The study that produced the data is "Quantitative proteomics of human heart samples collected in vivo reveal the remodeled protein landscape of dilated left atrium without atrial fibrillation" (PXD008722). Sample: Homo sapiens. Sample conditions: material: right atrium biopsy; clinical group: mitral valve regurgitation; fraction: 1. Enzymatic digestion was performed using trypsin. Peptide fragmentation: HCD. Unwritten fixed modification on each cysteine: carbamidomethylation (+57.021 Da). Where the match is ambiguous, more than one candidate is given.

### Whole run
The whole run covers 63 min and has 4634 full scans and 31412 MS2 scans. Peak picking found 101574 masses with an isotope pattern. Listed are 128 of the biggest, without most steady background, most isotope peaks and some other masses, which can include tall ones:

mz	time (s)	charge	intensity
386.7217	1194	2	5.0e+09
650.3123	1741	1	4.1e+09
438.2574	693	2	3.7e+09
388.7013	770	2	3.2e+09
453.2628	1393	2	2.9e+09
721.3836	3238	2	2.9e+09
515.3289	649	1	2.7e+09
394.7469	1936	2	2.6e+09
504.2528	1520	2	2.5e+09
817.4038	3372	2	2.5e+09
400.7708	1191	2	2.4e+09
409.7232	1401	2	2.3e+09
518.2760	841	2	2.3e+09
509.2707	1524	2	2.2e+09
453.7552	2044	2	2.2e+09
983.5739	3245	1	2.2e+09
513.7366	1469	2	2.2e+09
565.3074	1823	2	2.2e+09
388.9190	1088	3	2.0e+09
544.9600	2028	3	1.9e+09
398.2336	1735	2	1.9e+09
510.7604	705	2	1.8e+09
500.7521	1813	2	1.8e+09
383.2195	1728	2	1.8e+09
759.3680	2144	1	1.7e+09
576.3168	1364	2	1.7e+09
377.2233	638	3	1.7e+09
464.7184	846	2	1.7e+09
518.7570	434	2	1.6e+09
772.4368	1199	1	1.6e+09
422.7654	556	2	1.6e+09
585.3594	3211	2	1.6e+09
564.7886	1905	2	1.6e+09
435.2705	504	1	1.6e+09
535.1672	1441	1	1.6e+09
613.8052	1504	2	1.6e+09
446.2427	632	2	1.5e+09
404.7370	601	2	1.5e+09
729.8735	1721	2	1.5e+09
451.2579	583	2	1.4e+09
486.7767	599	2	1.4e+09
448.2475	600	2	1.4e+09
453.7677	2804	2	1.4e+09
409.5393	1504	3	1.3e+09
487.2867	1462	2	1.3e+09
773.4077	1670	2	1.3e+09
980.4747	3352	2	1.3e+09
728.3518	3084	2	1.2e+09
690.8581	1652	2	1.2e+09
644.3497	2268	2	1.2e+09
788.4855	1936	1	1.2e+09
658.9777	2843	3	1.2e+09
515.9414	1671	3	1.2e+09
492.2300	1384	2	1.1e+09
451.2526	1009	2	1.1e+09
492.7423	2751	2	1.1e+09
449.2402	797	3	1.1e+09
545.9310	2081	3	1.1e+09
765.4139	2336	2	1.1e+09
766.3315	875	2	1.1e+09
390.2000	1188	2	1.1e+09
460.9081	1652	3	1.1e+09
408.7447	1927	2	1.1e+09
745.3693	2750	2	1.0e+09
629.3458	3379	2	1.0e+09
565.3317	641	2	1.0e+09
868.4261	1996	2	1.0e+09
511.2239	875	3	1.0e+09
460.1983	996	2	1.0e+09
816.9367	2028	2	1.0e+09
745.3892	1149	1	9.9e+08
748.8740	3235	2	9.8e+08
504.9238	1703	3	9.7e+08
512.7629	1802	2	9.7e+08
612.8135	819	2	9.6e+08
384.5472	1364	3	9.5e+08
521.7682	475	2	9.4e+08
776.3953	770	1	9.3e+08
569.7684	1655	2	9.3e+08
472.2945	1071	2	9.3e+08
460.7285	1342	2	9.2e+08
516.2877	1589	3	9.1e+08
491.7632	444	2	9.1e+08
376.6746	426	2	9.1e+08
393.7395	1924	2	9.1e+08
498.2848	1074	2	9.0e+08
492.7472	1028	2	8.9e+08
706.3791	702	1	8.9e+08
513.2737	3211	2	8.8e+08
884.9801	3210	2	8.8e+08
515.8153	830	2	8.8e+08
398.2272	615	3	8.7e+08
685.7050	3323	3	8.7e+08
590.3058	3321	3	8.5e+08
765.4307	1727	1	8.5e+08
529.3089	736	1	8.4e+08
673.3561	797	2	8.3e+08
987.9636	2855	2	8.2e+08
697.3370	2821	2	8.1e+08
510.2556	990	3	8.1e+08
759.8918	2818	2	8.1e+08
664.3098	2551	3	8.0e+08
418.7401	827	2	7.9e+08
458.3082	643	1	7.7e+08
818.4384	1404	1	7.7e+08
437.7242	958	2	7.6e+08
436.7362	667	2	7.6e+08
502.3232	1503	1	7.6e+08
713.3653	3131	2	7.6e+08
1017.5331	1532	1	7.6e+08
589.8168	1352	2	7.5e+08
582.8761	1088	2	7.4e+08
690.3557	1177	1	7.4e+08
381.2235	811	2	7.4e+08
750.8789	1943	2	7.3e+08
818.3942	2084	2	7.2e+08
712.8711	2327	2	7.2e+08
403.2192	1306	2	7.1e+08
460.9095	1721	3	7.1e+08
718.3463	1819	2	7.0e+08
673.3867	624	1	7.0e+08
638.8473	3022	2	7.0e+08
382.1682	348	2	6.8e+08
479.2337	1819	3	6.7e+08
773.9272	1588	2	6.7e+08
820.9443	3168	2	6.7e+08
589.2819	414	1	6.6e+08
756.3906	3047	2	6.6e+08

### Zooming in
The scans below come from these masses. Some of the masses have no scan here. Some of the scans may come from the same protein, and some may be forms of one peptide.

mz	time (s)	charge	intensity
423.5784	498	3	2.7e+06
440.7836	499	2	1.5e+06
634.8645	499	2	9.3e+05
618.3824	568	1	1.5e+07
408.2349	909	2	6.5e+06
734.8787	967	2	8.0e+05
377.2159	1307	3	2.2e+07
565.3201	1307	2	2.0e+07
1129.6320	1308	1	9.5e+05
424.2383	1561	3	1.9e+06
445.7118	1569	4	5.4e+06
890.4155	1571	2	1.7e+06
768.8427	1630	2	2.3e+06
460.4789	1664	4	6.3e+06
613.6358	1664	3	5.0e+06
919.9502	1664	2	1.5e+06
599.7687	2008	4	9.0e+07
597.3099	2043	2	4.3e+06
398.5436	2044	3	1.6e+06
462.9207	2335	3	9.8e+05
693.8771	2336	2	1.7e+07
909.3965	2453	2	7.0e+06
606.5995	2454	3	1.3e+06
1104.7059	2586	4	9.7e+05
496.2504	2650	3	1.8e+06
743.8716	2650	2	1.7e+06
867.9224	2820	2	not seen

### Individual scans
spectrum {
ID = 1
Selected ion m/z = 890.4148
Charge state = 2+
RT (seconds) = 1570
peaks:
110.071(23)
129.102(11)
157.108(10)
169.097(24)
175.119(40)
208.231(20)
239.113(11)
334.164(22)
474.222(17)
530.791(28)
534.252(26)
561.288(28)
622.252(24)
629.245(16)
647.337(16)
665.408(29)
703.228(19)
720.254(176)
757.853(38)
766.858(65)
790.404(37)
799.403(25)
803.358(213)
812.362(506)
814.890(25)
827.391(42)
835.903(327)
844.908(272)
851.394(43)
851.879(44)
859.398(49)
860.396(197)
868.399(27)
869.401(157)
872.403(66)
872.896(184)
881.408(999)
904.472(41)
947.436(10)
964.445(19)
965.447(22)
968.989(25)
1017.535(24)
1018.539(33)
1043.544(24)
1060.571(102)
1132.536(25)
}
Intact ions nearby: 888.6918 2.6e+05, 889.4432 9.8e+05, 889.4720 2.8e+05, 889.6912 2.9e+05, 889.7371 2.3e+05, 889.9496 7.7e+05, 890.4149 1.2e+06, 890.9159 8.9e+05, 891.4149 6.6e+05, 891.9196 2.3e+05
Matched peaks:
- y1-H2O, 157.108
- y1, 175.119
- y9++, 530.791
- y4, 534.252
- y5, 647.337
- b5-NH3, 703.228
- b5, 720.254
- b13++, 803.358
- y13++, 812.362
- prec-H2O++, 881.408
- y9-NH3, 1043.544
- y9, 1060.571
First choice: RCCQDGVTRLPMMR (fairly high)
Source protein: Complement C4-B (C4B, P0C0L5) (or a close relative)

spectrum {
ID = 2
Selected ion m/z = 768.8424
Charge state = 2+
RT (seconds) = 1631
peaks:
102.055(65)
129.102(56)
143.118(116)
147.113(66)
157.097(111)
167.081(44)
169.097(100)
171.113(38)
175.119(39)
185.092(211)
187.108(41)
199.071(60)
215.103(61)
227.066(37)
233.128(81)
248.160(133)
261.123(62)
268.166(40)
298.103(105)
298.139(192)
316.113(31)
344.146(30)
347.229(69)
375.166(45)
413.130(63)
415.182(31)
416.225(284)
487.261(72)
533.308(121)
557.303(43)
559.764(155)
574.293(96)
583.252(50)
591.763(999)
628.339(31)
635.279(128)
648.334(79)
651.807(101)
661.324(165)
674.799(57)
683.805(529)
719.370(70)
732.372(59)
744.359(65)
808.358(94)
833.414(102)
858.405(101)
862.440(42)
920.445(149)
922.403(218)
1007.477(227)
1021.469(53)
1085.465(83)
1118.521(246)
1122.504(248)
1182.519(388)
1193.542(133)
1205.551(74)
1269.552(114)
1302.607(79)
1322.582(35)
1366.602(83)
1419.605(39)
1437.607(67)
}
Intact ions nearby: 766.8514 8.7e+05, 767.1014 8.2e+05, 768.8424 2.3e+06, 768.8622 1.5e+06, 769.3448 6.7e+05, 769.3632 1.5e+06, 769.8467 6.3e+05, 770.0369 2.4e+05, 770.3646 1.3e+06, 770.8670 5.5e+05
Matched peaks:
- Imm-E, 102.055
- y1-H2O, 129.102
- y1, 147.113
- a2, 187.108
- b2, 215.103
- y2, 248.160
- int(S(fo)EA-H2O), 298.103
- int(S(fo)EA), 316.113
- b3, 344.146
- y3, 347.229
- b4, 415.182
- y4, 533.308
- y5, 648.334
- y6, 719.370
- y7, 833.414
- y8, 920.445
- y9, 1007.477
- y10, 1122.504
- y11, 1193.542
- y12, 1322.582
- y13-H2O, 1419.605
- y13, 1437.607
First choice: VS(fo)EADSSNADWVTK (fairly high)
Source protein: Complement factor B (CFB, P00751)

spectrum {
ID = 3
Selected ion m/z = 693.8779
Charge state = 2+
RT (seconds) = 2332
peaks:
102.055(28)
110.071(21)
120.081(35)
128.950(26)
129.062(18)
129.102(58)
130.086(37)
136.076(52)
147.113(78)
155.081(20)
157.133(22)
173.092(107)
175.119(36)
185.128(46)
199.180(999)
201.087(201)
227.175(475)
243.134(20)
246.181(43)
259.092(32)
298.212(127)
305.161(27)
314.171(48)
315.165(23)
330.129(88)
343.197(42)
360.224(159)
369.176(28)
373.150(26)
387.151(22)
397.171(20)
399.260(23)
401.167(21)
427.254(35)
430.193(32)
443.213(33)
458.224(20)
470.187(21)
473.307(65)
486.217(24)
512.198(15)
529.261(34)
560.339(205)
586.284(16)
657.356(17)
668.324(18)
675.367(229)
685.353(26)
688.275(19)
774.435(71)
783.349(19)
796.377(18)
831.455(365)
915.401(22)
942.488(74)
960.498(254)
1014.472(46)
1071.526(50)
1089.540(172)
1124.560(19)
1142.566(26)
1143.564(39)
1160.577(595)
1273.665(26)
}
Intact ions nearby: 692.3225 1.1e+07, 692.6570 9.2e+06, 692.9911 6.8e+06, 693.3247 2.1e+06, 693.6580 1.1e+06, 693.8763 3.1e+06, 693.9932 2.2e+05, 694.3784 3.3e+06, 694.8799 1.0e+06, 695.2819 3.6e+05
Matched peaks:
- Imm-E, 102.055
- y1-H2O, 129.102
- y1-NH3, 130.086
- y1, 147.113
- int(IA-CO), 157.133
- int(AE-CO), 173.092
- int(IA), 185.128
- a2, 199.180
- int(AE), 201.087
- b2, 227.175
- y2, 246.181
- int(EE), 259.092
- b3, 298.212
- int(IAE), 314.171
- int(SLN), 315.165
- int(AEE), 330.129
- y3-NH3, 343.197
- y3, 360.224
- int(AEEG), 387.151
- a4, 399.260
- int(EGVD), 401.167
- b4, 427.254
- int(DSLN), 430.193
- int(IAEE), 443.213
- y4, 473.307
- y5, 560.339
- y6-H2O, 657.356
- y6, 675.367
- y7, 774.435
- y8, 831.455
- y9-H2O, 942.488
- y9, 960.498
- y10-H2O, 1071.526
- y10, 1089.540
- y11-H2O, 1142.566
- y11, 1160.577
- y12, 1273.665
First choice: LIAEEGVDSLNVK (high)
Source protein: Mitochondrial proton/calcium exchanger protein (LETM1, O95202)

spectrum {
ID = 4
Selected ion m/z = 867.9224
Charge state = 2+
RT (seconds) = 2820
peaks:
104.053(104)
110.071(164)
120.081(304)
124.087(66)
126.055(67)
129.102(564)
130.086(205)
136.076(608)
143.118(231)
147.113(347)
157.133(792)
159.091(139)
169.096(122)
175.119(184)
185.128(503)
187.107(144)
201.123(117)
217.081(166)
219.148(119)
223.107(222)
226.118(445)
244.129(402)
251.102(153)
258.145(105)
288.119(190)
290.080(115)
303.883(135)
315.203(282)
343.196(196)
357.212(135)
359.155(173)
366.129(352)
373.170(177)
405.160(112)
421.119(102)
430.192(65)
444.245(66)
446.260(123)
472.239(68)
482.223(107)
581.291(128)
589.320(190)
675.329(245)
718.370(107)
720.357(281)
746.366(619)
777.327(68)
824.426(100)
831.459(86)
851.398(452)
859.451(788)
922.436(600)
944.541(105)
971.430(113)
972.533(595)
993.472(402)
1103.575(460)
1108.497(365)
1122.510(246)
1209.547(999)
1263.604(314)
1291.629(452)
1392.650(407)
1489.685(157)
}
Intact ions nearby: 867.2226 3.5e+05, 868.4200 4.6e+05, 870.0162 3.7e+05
Matched peaks:
- Imm-M, 104.053
- y1-H2O, 129.102
- y1-NH3, 130.086
- y1, 147.113
- b2-H2O, 169.096
- b2, 187.107
- b3-H2O, 226.118
- b3, 244.129
- a4, 315.203
- b4, 343.196
- y3-H2O, 357.212
- int(SGVE), 373.170
- int(CMI), 405.160
- int(ECM), 421.119
- a5, 444.245
- y4, 446.260
- b5, 472.239
- y6, 675.329
- y7, 746.366
- y8, 859.451
- y9, 972.533
- y10, 1103.575
- y11, 1263.604
- y12, 1392.650
First choice: VSGVECMIIANDAT(fo)VK (fairly high)
Source protein: Methylcrotonoyl-CoA carboxylase beta chain, mitochondrial (MCCC2, Q9HCC0)

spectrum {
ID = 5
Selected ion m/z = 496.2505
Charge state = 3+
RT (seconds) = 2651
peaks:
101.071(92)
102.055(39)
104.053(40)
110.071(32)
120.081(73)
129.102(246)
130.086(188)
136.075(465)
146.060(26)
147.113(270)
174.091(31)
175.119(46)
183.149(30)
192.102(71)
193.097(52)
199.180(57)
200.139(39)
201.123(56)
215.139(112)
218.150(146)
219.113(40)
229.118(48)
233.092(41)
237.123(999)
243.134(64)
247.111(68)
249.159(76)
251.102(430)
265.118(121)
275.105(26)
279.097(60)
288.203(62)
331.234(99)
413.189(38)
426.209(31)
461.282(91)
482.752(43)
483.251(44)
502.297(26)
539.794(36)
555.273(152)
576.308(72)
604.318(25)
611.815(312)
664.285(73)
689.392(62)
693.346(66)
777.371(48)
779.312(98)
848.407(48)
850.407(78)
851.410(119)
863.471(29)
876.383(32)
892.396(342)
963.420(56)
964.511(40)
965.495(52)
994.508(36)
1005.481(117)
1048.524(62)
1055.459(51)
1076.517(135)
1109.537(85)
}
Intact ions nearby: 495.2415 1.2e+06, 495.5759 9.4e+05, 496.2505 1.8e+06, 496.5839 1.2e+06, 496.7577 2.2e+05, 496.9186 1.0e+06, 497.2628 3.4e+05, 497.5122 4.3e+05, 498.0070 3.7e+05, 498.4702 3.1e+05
Matched peaks:
- Imm-M, 104.053
- Imm-F, 120.081
- y1-H2O, 129.102
- y1-NH3, 130.086
- Imm-Y, 136.075
- y1, 147.113
- y2-H2O, 200.139
- y2-NH3, 201.123
- y2, 218.150
- int(LD), 229.118
- a2, 237.123
- b2-H2O, 247.111
- b2, 265.118
- y3, 331.234
- y9++, 555.273
- y10++, 611.815
- y11++, 693.346
- y7, 863.471
- y8, 994.508
- y9, 1109.537
First choice: TYLDMNRFDLAK (high)
Source protein: Vacuolar protein sorting-associated protein 18 homolog (VPS18, Q9P253)

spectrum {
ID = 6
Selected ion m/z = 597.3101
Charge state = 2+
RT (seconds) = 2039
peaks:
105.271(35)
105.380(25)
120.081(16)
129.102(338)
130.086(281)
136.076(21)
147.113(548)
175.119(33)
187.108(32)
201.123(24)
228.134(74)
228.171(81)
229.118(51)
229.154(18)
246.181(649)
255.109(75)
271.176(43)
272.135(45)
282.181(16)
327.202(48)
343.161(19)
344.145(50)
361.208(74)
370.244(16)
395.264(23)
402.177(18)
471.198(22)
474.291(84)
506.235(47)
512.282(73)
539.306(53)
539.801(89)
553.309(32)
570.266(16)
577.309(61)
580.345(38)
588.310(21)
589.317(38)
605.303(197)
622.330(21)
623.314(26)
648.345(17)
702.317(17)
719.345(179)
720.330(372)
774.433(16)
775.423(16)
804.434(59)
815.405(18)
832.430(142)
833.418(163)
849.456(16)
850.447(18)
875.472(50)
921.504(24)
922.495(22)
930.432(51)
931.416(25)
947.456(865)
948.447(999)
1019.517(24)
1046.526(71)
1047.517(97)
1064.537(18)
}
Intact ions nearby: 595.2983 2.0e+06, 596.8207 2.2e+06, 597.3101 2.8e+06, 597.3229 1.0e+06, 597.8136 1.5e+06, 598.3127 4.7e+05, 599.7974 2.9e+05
Matched peaks:
- Imm-F, 120.081
- y1-H2O, 129.102
- y1-NH3, 130.086
- y1, 147.113
- int(SV), 187.108
- int(N(deam)L-CO), 201.123
- y2-H2O, 228.171
- int(N(deam)L), 229.118
- y2-NH3, 229.154
- y2, 246.181
- b2-NH3, 255.109
- b2, 272.135
- int(N(deam)LD), 344.145
- y3, 361.208
- b3-NH3, 402.177
- y4, 474.291
- b4, 506.235
- y9++, 539.801
- a5, 577.309
- prec-H2O++, 588.310
- y5, 589.317
- b5, 605.303
- b6-H2O, 702.317
- b6, 720.330
- y7, 775.423
- b7-H2O, 815.405
- b7, 833.418
- y8, 922.495
- b8-H2O, 930.432
- b8-NH3, 931.416
- b8, 948.447
- a9, 1019.517
- b9, 1047.517
First choice: DRFSVN(deam)LDVK (high)
Source protein: Alpha-crystallin B chain (CRYAB, P02511)

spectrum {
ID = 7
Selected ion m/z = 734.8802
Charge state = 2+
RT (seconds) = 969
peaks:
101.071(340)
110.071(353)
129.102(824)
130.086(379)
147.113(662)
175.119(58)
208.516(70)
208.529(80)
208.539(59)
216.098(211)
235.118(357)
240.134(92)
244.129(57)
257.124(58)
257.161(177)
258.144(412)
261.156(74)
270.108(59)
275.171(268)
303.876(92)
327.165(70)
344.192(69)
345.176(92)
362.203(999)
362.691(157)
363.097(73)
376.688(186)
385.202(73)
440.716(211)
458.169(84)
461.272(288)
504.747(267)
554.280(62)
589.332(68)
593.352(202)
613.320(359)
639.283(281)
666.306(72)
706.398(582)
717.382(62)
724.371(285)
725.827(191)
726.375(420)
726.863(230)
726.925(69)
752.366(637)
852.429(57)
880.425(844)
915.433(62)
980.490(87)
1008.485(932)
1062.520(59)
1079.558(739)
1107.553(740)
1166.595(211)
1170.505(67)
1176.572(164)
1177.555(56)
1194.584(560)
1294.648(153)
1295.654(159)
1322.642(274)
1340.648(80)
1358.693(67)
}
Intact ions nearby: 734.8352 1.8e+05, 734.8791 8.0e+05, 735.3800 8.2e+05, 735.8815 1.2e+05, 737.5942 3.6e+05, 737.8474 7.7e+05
Matched peaks:
- Imm-Q, 101.071
- y1-H2O, 129.102
- y1-NH3, 130.086
- y1, 147.113
- int(SQ), 216.098
- int(QQ), 257.124
- y2-H2O, 257.161
- y2-NH3, 258.144
- y2, 275.171
- y3-H2O, 344.192
- y3-NH3, 345.176
- y3, 362.203
- b6++, 376.688
- b7++, 440.716
- y4, 461.272
- b8++, 504.747
- b9++, 554.280
- y5, 589.332
- b5, 639.283
- y6, 717.382
- a6, 724.371
- b6, 752.366
- a7, 852.429
- b7, 880.425
- a8, 980.490
- b8, 1008.485
- a9, 1079.558
- b9, 1107.553
- a10, 1166.595
- b10-H2O, 1176.572
- b10-NH3, 1177.555
- b10, 1194.584
- a11, 1294.648
- a11 M+1, 1295.654
- b11, 1322.642
First choice: (pyro)-QQRENIQQVSQK (high)
Source protein: Isoform 2 of Oxidation resistance protein 1 (OXR1, Q8N573-2) (or a close relative)

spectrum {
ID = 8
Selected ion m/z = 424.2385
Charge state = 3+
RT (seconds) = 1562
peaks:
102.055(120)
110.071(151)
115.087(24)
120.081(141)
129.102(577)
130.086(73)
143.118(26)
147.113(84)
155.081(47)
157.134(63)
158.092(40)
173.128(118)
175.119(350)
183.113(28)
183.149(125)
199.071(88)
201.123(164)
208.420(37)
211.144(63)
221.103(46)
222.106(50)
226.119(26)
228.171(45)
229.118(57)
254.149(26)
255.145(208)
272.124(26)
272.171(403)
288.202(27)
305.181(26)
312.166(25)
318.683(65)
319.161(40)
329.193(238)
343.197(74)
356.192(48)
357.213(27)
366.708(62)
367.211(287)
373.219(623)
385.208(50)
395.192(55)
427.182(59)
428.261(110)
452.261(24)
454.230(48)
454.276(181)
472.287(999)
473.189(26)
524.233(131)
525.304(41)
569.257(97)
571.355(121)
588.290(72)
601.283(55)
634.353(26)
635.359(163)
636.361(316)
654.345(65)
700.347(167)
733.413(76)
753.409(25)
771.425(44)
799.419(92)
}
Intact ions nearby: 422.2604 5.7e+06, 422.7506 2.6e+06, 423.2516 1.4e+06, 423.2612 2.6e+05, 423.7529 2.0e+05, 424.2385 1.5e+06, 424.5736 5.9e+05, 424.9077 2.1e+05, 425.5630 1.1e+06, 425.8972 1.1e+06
Matched peaks:
- Imm-E, 102.055
- y1-NH3, 158.092
- int(VT-CO), 173.128
- y1, 175.119
- int(VT-H2O), 183.113
- int(VT), 201.123
- b2-NH3, 211.144
- b2, 228.171
- int(DI), 229.118
- y2-NH3, 255.145
- y2, 272.171
- b3, 343.197
- y3-NH3, 356.192
- int(KDI), 357.213
- y3, 373.219
- y4-H2O, 454.276
- y4, 472.287
- int(DIS(fo)E), 473.189
- y5, 571.355
- b6, 700.347
- a7, 771.425
- b7, 799.419
First choice: VKDIS(fo)EVVTPR (medium)
Source protein: Complement factor B (CFB, P00751), if the peptide is right

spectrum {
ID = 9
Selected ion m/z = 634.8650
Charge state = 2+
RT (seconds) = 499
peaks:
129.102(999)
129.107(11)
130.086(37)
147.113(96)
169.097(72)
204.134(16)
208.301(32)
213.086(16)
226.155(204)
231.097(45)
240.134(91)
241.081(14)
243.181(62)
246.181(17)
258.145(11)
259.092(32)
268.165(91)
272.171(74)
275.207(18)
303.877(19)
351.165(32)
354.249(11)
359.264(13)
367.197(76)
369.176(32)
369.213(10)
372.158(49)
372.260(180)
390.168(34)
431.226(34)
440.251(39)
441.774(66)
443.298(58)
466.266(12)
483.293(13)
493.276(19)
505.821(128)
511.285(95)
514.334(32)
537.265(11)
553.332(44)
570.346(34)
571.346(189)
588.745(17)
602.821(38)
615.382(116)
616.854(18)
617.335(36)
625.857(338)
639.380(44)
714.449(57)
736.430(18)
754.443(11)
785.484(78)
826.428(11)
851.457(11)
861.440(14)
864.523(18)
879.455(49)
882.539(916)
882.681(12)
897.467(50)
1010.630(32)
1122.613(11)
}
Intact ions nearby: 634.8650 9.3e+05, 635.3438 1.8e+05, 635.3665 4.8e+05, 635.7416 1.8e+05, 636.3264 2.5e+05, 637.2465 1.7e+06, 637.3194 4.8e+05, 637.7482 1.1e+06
Matched peaks:
- y1-H2O, 129.102
- y1-NH3, 130.086
- y1, 147.113
- int(PA), 169.097
- int(KP), 226.155
- a2, 231.097
- int(AAP), 240.134
- b2-H2O, 241.081
- int(EK), 258.145
- b2, 259.092
- int(PAV), 268.165
- y2, 275.207
- y3-H2O, 354.249
- b3-H2O, 369.176
- int(PAVT), 369.213
- y3, 372.260
- int(PAVTA), 440.251
- y9++, 441.774
- y4, 443.298
- y10++, 505.821
- int(PAVTAA), 511.285
- y5, 514.334
- b5-H2O, 537.265
- y11++, 570.346
- y6, 615.382
- prec-H2O++, 625.857
- y7, 714.449
- y8, 785.484
- b8, 826.428
- y9-H2O, 864.523
- b9-H2O, 879.455
- y9, 882.539
- b9, 897.467
- y10, 1010.630
- b11, 1122.613
First choice: EEKPAVTAAPKK (high)
Source protein: Alpha-crystallin B chain (CRYAB, P02511)

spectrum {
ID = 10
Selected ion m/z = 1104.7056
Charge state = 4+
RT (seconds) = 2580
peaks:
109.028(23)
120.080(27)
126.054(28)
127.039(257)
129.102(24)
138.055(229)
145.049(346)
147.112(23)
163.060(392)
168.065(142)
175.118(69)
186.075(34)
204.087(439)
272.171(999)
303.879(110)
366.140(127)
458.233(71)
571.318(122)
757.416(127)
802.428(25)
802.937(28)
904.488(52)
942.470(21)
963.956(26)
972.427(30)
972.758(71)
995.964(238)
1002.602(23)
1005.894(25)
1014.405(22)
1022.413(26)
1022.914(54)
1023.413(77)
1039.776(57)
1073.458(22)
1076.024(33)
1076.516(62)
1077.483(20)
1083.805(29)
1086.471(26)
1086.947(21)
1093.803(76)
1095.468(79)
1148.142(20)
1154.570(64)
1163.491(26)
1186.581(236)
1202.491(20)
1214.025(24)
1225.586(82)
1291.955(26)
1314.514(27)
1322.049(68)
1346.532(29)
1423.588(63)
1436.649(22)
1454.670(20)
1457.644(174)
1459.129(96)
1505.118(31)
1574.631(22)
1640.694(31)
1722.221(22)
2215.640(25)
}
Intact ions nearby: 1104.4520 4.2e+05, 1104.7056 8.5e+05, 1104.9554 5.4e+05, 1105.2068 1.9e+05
Matched peaks:
- Imm-F, 120.080
- HexNAc fragment, 138.055
- HexNAc-2H2O, 168.065
- y1, 175.118
- HexNAc-H2O, 186.075
- HexNAc, 204.087
- y2, 272.171
- HexHexNAc, 366.140
- y4, 458.233
- y5, 571.318
- y7, 757.416
- y8, 904.488
- Y2+++, 1039.776
- Y3+++, 1093.803
- y13, 1436.649
- Y1++, 1457.644
First choice: HNN(HexNAc2Hex8)DTQHIWESDSNEFSVIADPR selected as M+2 (fairly high)
Source protein: Endoplasmin (HSP90B1, P14625)

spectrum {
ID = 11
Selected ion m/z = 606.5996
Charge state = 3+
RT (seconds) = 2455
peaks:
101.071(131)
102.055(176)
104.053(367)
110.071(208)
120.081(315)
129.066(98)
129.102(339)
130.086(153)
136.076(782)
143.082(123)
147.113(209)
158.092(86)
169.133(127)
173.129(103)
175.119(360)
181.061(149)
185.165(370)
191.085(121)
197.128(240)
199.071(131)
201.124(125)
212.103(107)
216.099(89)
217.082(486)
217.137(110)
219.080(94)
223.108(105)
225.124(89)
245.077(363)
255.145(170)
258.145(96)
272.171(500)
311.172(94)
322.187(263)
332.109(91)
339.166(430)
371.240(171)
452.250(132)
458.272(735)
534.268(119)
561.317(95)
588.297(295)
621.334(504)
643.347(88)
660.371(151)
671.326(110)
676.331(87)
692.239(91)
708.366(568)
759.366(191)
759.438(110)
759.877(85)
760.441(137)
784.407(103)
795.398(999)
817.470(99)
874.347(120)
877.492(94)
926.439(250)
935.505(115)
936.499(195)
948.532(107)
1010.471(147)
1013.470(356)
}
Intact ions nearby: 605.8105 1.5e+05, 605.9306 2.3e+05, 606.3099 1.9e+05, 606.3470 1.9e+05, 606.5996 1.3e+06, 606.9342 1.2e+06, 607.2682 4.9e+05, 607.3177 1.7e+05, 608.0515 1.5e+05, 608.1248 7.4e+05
Matched peaks:
- Imm-E, 102.055
- Imm-M, 104.053
- Imm-Y, 136.076
- y1-NH3, 158.092
- int(VP-CO), 169.133
- int(LS-CO), 173.129
- y1, 175.119
- int(SM-CO), 191.085
- int(VP), 197.128
- int(LS), 201.124
- a2, 217.082
- int(SM), 219.080
- b2, 245.077
- y2-NH3, 255.145
- int(SGL), 258.145
- y2, 272.171
- y5++, 311.172
- b3, 332.109
- y3, 371.240
- y4, 458.272
- y5, 621.334
- b7, 692.239
- y6, 708.366
- y7, 795.398
- b9-H2O, 874.347
- y8, 926.439
- y9, 1013.470
First choice: DESTDSGLSMSSYSVPR (high)
Source protein: Transcriptional coactivator YAP1 (YAP1, P46937)

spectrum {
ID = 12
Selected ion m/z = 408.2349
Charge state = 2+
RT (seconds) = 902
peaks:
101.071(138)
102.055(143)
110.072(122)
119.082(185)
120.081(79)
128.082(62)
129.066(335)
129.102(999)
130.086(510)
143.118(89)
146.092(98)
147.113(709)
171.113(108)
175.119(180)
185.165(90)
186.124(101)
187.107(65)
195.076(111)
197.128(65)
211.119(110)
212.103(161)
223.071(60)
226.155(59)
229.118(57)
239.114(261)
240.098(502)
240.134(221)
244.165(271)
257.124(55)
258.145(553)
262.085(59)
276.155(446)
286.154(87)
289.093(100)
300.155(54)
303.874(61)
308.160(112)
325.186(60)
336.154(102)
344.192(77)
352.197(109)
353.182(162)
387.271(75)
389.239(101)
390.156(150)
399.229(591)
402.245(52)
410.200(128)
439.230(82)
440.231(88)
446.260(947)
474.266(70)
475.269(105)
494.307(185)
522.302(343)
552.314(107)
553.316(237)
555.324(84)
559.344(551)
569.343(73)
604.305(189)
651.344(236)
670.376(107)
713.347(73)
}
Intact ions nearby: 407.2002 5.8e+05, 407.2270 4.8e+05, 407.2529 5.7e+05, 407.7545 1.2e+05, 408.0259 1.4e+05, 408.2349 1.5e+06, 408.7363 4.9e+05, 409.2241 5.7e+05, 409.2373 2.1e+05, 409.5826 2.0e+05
Matched peaks:
- a1, 101.071
- Imm-E, 102.055
- y1-H2O, 129.102
- y1-NH3, 130.086
- int(LG-CO), 143.118
- y1, 147.113
- int(LG), 171.113
- b2-H2O, 239.114
- b2-NH3, 240.098
- b2, 257.124
- y2-H2O, 258.145
- y2, 276.155
- int(GIE), 300.155
- b3-H2O, 352.197
- b3-NH3, 353.182
- y3, 389.239
- prec-H2O++, 399.229
- b4-NH3, 410.200
- y4, 446.260
- b5-H2O, 522.302
- y5, 559.344
- b6-H2O, 651.344
- y6-NH3, 670.376
First choice: QQLGIEK (fairly high); else QQLGLEK (very low)
Source protein: Large ribosomal subunit protein mL44 (MRPL44, Q9H9J2) (or a close relative)

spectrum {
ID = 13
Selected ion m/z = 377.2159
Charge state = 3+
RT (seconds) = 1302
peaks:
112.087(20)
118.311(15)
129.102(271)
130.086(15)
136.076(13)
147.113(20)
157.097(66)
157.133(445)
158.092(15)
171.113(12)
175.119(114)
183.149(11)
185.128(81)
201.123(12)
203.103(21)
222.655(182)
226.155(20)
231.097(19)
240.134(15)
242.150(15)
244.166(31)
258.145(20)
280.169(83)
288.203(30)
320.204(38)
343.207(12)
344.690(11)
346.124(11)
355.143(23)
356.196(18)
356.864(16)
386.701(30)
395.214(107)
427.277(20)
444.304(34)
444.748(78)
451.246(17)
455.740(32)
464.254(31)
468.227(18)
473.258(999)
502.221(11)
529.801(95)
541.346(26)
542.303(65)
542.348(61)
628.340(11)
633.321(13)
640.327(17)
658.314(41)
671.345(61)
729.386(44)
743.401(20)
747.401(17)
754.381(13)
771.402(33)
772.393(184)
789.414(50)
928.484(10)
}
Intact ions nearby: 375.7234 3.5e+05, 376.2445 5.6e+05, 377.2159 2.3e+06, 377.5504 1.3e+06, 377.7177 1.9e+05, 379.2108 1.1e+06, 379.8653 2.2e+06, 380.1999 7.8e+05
Matched peaks:
- Imm-R-NH3, 112.087
- int(GV-CO), 129.102
- int(GV), 157.097
- a2, 157.133
- y1-NH3, 158.092
- int(LG), 171.113
- y1, 175.119
- b2, 185.128
- int(VT), 201.123
- int(TE-CO), 203.103
- y3++, 222.655
- int(TE), 231.097
- int(GVT-H2O), 240.134
- b3, 242.150
- int(GVT), 258.145
- y4++, 280.169
- y2, 288.203
- y5++, 344.690
- int(TED), 346.124
- y6-NH3++, 386.701
- y6++, 395.214
- y3-NH3, 427.277
- y3, 444.304
- y7++, 444.748
- y8-H2O++, 464.254
- y8++, 473.258
- int(TEDR), 502.221
- y9++, 529.801
- y4-NH3, 542.303
- y5-NH3, 671.345
- y6-H2O, 771.402
- y6-NH3, 772.393
- y6, 789.414
- y8-NH3, 928.484
First choice: ALGVTEDRLR (high)
Source protein: Mitochondrial proton/calcium exchanger protein (LETM1, O95202)

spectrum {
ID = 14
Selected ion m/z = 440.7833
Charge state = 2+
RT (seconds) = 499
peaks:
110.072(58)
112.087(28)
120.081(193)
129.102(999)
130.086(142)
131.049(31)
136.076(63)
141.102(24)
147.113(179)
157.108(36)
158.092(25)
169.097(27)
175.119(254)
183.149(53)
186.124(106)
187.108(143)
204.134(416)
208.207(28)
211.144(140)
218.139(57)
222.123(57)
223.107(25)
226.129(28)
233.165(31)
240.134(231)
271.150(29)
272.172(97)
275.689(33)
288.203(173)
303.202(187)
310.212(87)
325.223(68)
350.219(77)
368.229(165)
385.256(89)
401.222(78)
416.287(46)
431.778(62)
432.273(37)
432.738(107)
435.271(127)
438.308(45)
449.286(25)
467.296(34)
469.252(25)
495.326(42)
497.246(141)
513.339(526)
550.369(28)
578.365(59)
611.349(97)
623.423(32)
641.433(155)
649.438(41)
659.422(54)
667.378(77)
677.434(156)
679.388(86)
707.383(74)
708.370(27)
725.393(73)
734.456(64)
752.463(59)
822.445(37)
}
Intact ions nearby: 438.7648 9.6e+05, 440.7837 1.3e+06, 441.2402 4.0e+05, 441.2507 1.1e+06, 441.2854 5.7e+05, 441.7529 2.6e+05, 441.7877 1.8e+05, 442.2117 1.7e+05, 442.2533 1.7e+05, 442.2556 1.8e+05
Matched peaks:
- y1-H2O, 129.102
- y1-NH3, 130.086
- y1, 147.113
- int(PL-CO), 183.149
- y2-H2O, 186.124
- y2-NH3, 187.108
- y2, 204.134
- int(PL), 211.144
- b2-H2O, 222.123
- b2-NH3, 223.107
- b2, 240.134
- y3, 303.202
- int(PLV), 310.212
- b3-H2O, 350.219
- b3, 368.229
- y4, 416.287
- prec-H2O++, 431.778
- prec-NH3++, 432.273
- int(KPLV), 438.308
- y5, 513.339
- a5, 550.369
- b5, 578.365
- y6, 641.433
- a6, 649.438
- b6-H2O, 659.422
- b6, 677.434
- b7, 734.456
First choice: (pyro)-QKKPLVGK (high)
Source protein: Large ribosomal subunit protein uL4 (RPL4, P36578)

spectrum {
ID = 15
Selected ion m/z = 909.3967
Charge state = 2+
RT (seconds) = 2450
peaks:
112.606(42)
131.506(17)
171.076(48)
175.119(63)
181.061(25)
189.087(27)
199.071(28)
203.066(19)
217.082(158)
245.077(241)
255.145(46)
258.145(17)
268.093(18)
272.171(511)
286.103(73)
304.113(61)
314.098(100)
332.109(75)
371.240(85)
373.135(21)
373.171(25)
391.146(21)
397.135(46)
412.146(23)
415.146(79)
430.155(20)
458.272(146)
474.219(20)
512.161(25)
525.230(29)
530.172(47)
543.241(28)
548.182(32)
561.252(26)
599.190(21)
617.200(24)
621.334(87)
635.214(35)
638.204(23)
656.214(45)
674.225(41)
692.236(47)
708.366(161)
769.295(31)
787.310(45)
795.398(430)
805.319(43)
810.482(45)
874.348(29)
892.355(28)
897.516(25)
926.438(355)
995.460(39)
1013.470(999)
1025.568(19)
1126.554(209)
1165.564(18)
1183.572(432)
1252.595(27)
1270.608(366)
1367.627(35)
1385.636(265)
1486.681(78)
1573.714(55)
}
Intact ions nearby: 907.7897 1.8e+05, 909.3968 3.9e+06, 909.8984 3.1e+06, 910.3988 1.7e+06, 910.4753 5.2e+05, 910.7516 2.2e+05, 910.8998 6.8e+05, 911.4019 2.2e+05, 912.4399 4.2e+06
Same neutral mass as scan 11, in a different charge state and at about the same time. Recurring here: scan 11's y2, y3, y4, y5, y6, y7, y8 and y9.
Matched peaks:
- int(ST-H2O), 171.076
- y1, 175.119
- int(ST), 189.087
- int(DS), 203.066
- a2, 217.082
- b2, 245.077
- y2-NH3, 255.145
- int(SGL), 258.145
- y2, 272.171
- a3, 304.113
- b3-H2O, 314.098
- b3, 332.109
- y3, 371.240
- int(DSGL), 373.171
- int(STDS), 391.146
- b4-H2O, 415.146
- y4, 458.272
- b5-H2O, 530.172
- b5, 548.182
- b6-H2O, 617.200
- y5, 621.334
- b6, 635.214
- b7-H2O, 674.225
- b7, 692.236
- y6, 708.366
- b8-H2O, 787.310
- y7, 795.398
- b8, 805.319
- b9-H2O, 874.348
- b9, 892.355
- y8, 926.438
- y9-H2O, 995.460
- y9, 1013.470
- y10, 1126.554
- y11-H2O, 1165.564
- y11, 1183.572
- y12-H2O, 1252.595
- y12, 1270.608
- y13-H2O, 1367.627
- y13, 1385.636
- y14, 1486.681
- y15, 1573.714
First choice: DESTDSGLSMSSYSVPR (high)
Source protein: Transcriptional coactivator YAP1 (YAP1, P46937)

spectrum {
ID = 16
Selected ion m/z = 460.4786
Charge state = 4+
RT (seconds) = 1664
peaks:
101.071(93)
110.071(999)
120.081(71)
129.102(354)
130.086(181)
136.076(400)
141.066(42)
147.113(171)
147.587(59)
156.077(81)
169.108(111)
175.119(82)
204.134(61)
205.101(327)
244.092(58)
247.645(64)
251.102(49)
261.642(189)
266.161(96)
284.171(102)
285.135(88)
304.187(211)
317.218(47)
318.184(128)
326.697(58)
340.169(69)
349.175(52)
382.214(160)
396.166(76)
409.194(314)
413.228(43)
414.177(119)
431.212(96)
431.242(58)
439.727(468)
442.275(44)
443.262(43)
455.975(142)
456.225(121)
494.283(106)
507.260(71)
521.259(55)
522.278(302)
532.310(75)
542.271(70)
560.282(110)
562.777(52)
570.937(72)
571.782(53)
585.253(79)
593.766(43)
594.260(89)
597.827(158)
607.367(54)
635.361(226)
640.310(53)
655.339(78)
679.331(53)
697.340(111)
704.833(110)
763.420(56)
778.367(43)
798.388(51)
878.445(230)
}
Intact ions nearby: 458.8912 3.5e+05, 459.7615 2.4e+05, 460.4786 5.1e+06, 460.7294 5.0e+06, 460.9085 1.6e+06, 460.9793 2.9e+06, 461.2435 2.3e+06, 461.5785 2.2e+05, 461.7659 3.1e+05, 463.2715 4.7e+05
Matched peaks:
- Imm-Q, 101.071
- Imm-H, 110.071
- Imm-F, 120.081
- y1-H2O, 129.102
- y1-NH3, 130.086
- Imm-Y, 136.076
- y1, 147.113
- b2++, 147.587
- b3++, 205.101
- int(QD), 244.092
- b4++, 261.642
- y2-H2O, 266.161
- y2, 284.171
- int(FH), 285.135
- b5++, 318.184
- y5-H2O++, 340.169
- y5++, 349.175
- b6++, 382.214
- int(HEF-H2O), 396.166
- b3, 409.194
- y3-H2O, 413.228
- int(HEF), 414.177
- b7-NH3++, 431.212
- y3, 431.242
- b7++, 439.727
- prec-H2O++++, 455.975
- prec-NH3++++, 456.225
- a4, 494.283
- b8++, 521.259
- b4, 522.278
- y4-H2O, 542.271
- y4, 560.282
- b9-H2O++, 562.777
- b9++, 571.782
- y9-H2O++, 593.766
- y9-NH3++, 594.260
- a5, 607.367
- b5, 635.361
- b10++, 640.310
- y5-H2O, 679.331
- y5, 697.340
- b11++, 704.833
- b6, 763.420
- b12++, 778.367
- y6, 798.388
- b7, 878.445
First choice: HRDILQDYTHEFHK (high)
Source protein: Golgi SNAP receptor complex member 1 (GOSR1, O95249)

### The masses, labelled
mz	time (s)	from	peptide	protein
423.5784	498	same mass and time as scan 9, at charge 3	EEKPAVTAAPKK	CRYAB
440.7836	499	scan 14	(pyro)-QKKPLVGK	RPL4
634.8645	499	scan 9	EEKPAVTAAPKK	CRYAB
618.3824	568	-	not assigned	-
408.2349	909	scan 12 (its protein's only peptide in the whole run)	QQLGIEK	MRPL44 (or a close relative) (rests on one peptide)
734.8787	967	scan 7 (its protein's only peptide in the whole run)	(pyro)-QQRENIQQVSQK	OXR1 (or a close relative) (rests on one peptide)
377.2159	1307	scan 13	ALGVTEDRLR	LETM1
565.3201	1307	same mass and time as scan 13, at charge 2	ALGVTEDRLR	LETM1
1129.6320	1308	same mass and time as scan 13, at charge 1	ALGVTEDRLR	LETM1
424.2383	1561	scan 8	VKDIS(fo)EVVTPR (uncertain)	CFB, if the peptide is right
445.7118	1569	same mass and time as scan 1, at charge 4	RCCQDGVTRLPMMR	C4B (or a close relative)
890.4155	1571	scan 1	RCCQDGVTRLPMMR	C4B (or a close relative)
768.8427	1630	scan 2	VS(fo)EADSSNADWVTK	CFB
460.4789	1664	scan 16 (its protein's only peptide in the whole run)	HRDILQDYTHEFHK	GOSR1 (rests on one peptide)
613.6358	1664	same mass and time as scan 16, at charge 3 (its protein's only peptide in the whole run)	HRDILQDYTHEFHK	GOSR1 (rests on one peptide)
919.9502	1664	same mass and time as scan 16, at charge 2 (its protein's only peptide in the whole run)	HRDILQDYTHEFHK	GOSR1 (rests on one peptide)
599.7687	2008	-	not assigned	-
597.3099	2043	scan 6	DRFSVN(deam)LDVK	CRYAB
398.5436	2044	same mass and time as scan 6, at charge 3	DRFSVN(deam)LDVK	CRYAB
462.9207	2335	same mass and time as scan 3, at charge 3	LIAEEGVDSLNVK	LETM1
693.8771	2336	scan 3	LIAEEGVDSLNVK	LETM1
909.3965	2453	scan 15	DESTDSGLSMSSYSVPR	YAP1
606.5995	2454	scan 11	DESTDSGLSMSSYSVPR	YAP1
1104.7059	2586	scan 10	HNN(HexNAc2Hex8)DTQHIWESDSNEFSVIADPR selected as M+2	HSP90B1
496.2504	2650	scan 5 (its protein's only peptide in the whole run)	TYLDMNRFDLAK	VPS18 (rests on one peptide)
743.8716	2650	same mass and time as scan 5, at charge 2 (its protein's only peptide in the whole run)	TYLDMNRFDLAK	VPS18 (rests on one peptide)
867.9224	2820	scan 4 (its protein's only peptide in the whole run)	VSGVECMIIANDAT(fo)VK	MCCC2 (rests on one peptide)

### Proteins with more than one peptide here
- Scans 3 and 13: 2 peptides of Mitochondrial proton/calcium exchanger protein (LETM1, O95202). These scans cover residues 361-373 and 386-395 of its 739 residues.
- Scans 6 and 9: 2 peptides of Alpha-crystallin B chain (CRYAB, P02511). These scans cover residues 73-82 and 164-175 of its 175 residues.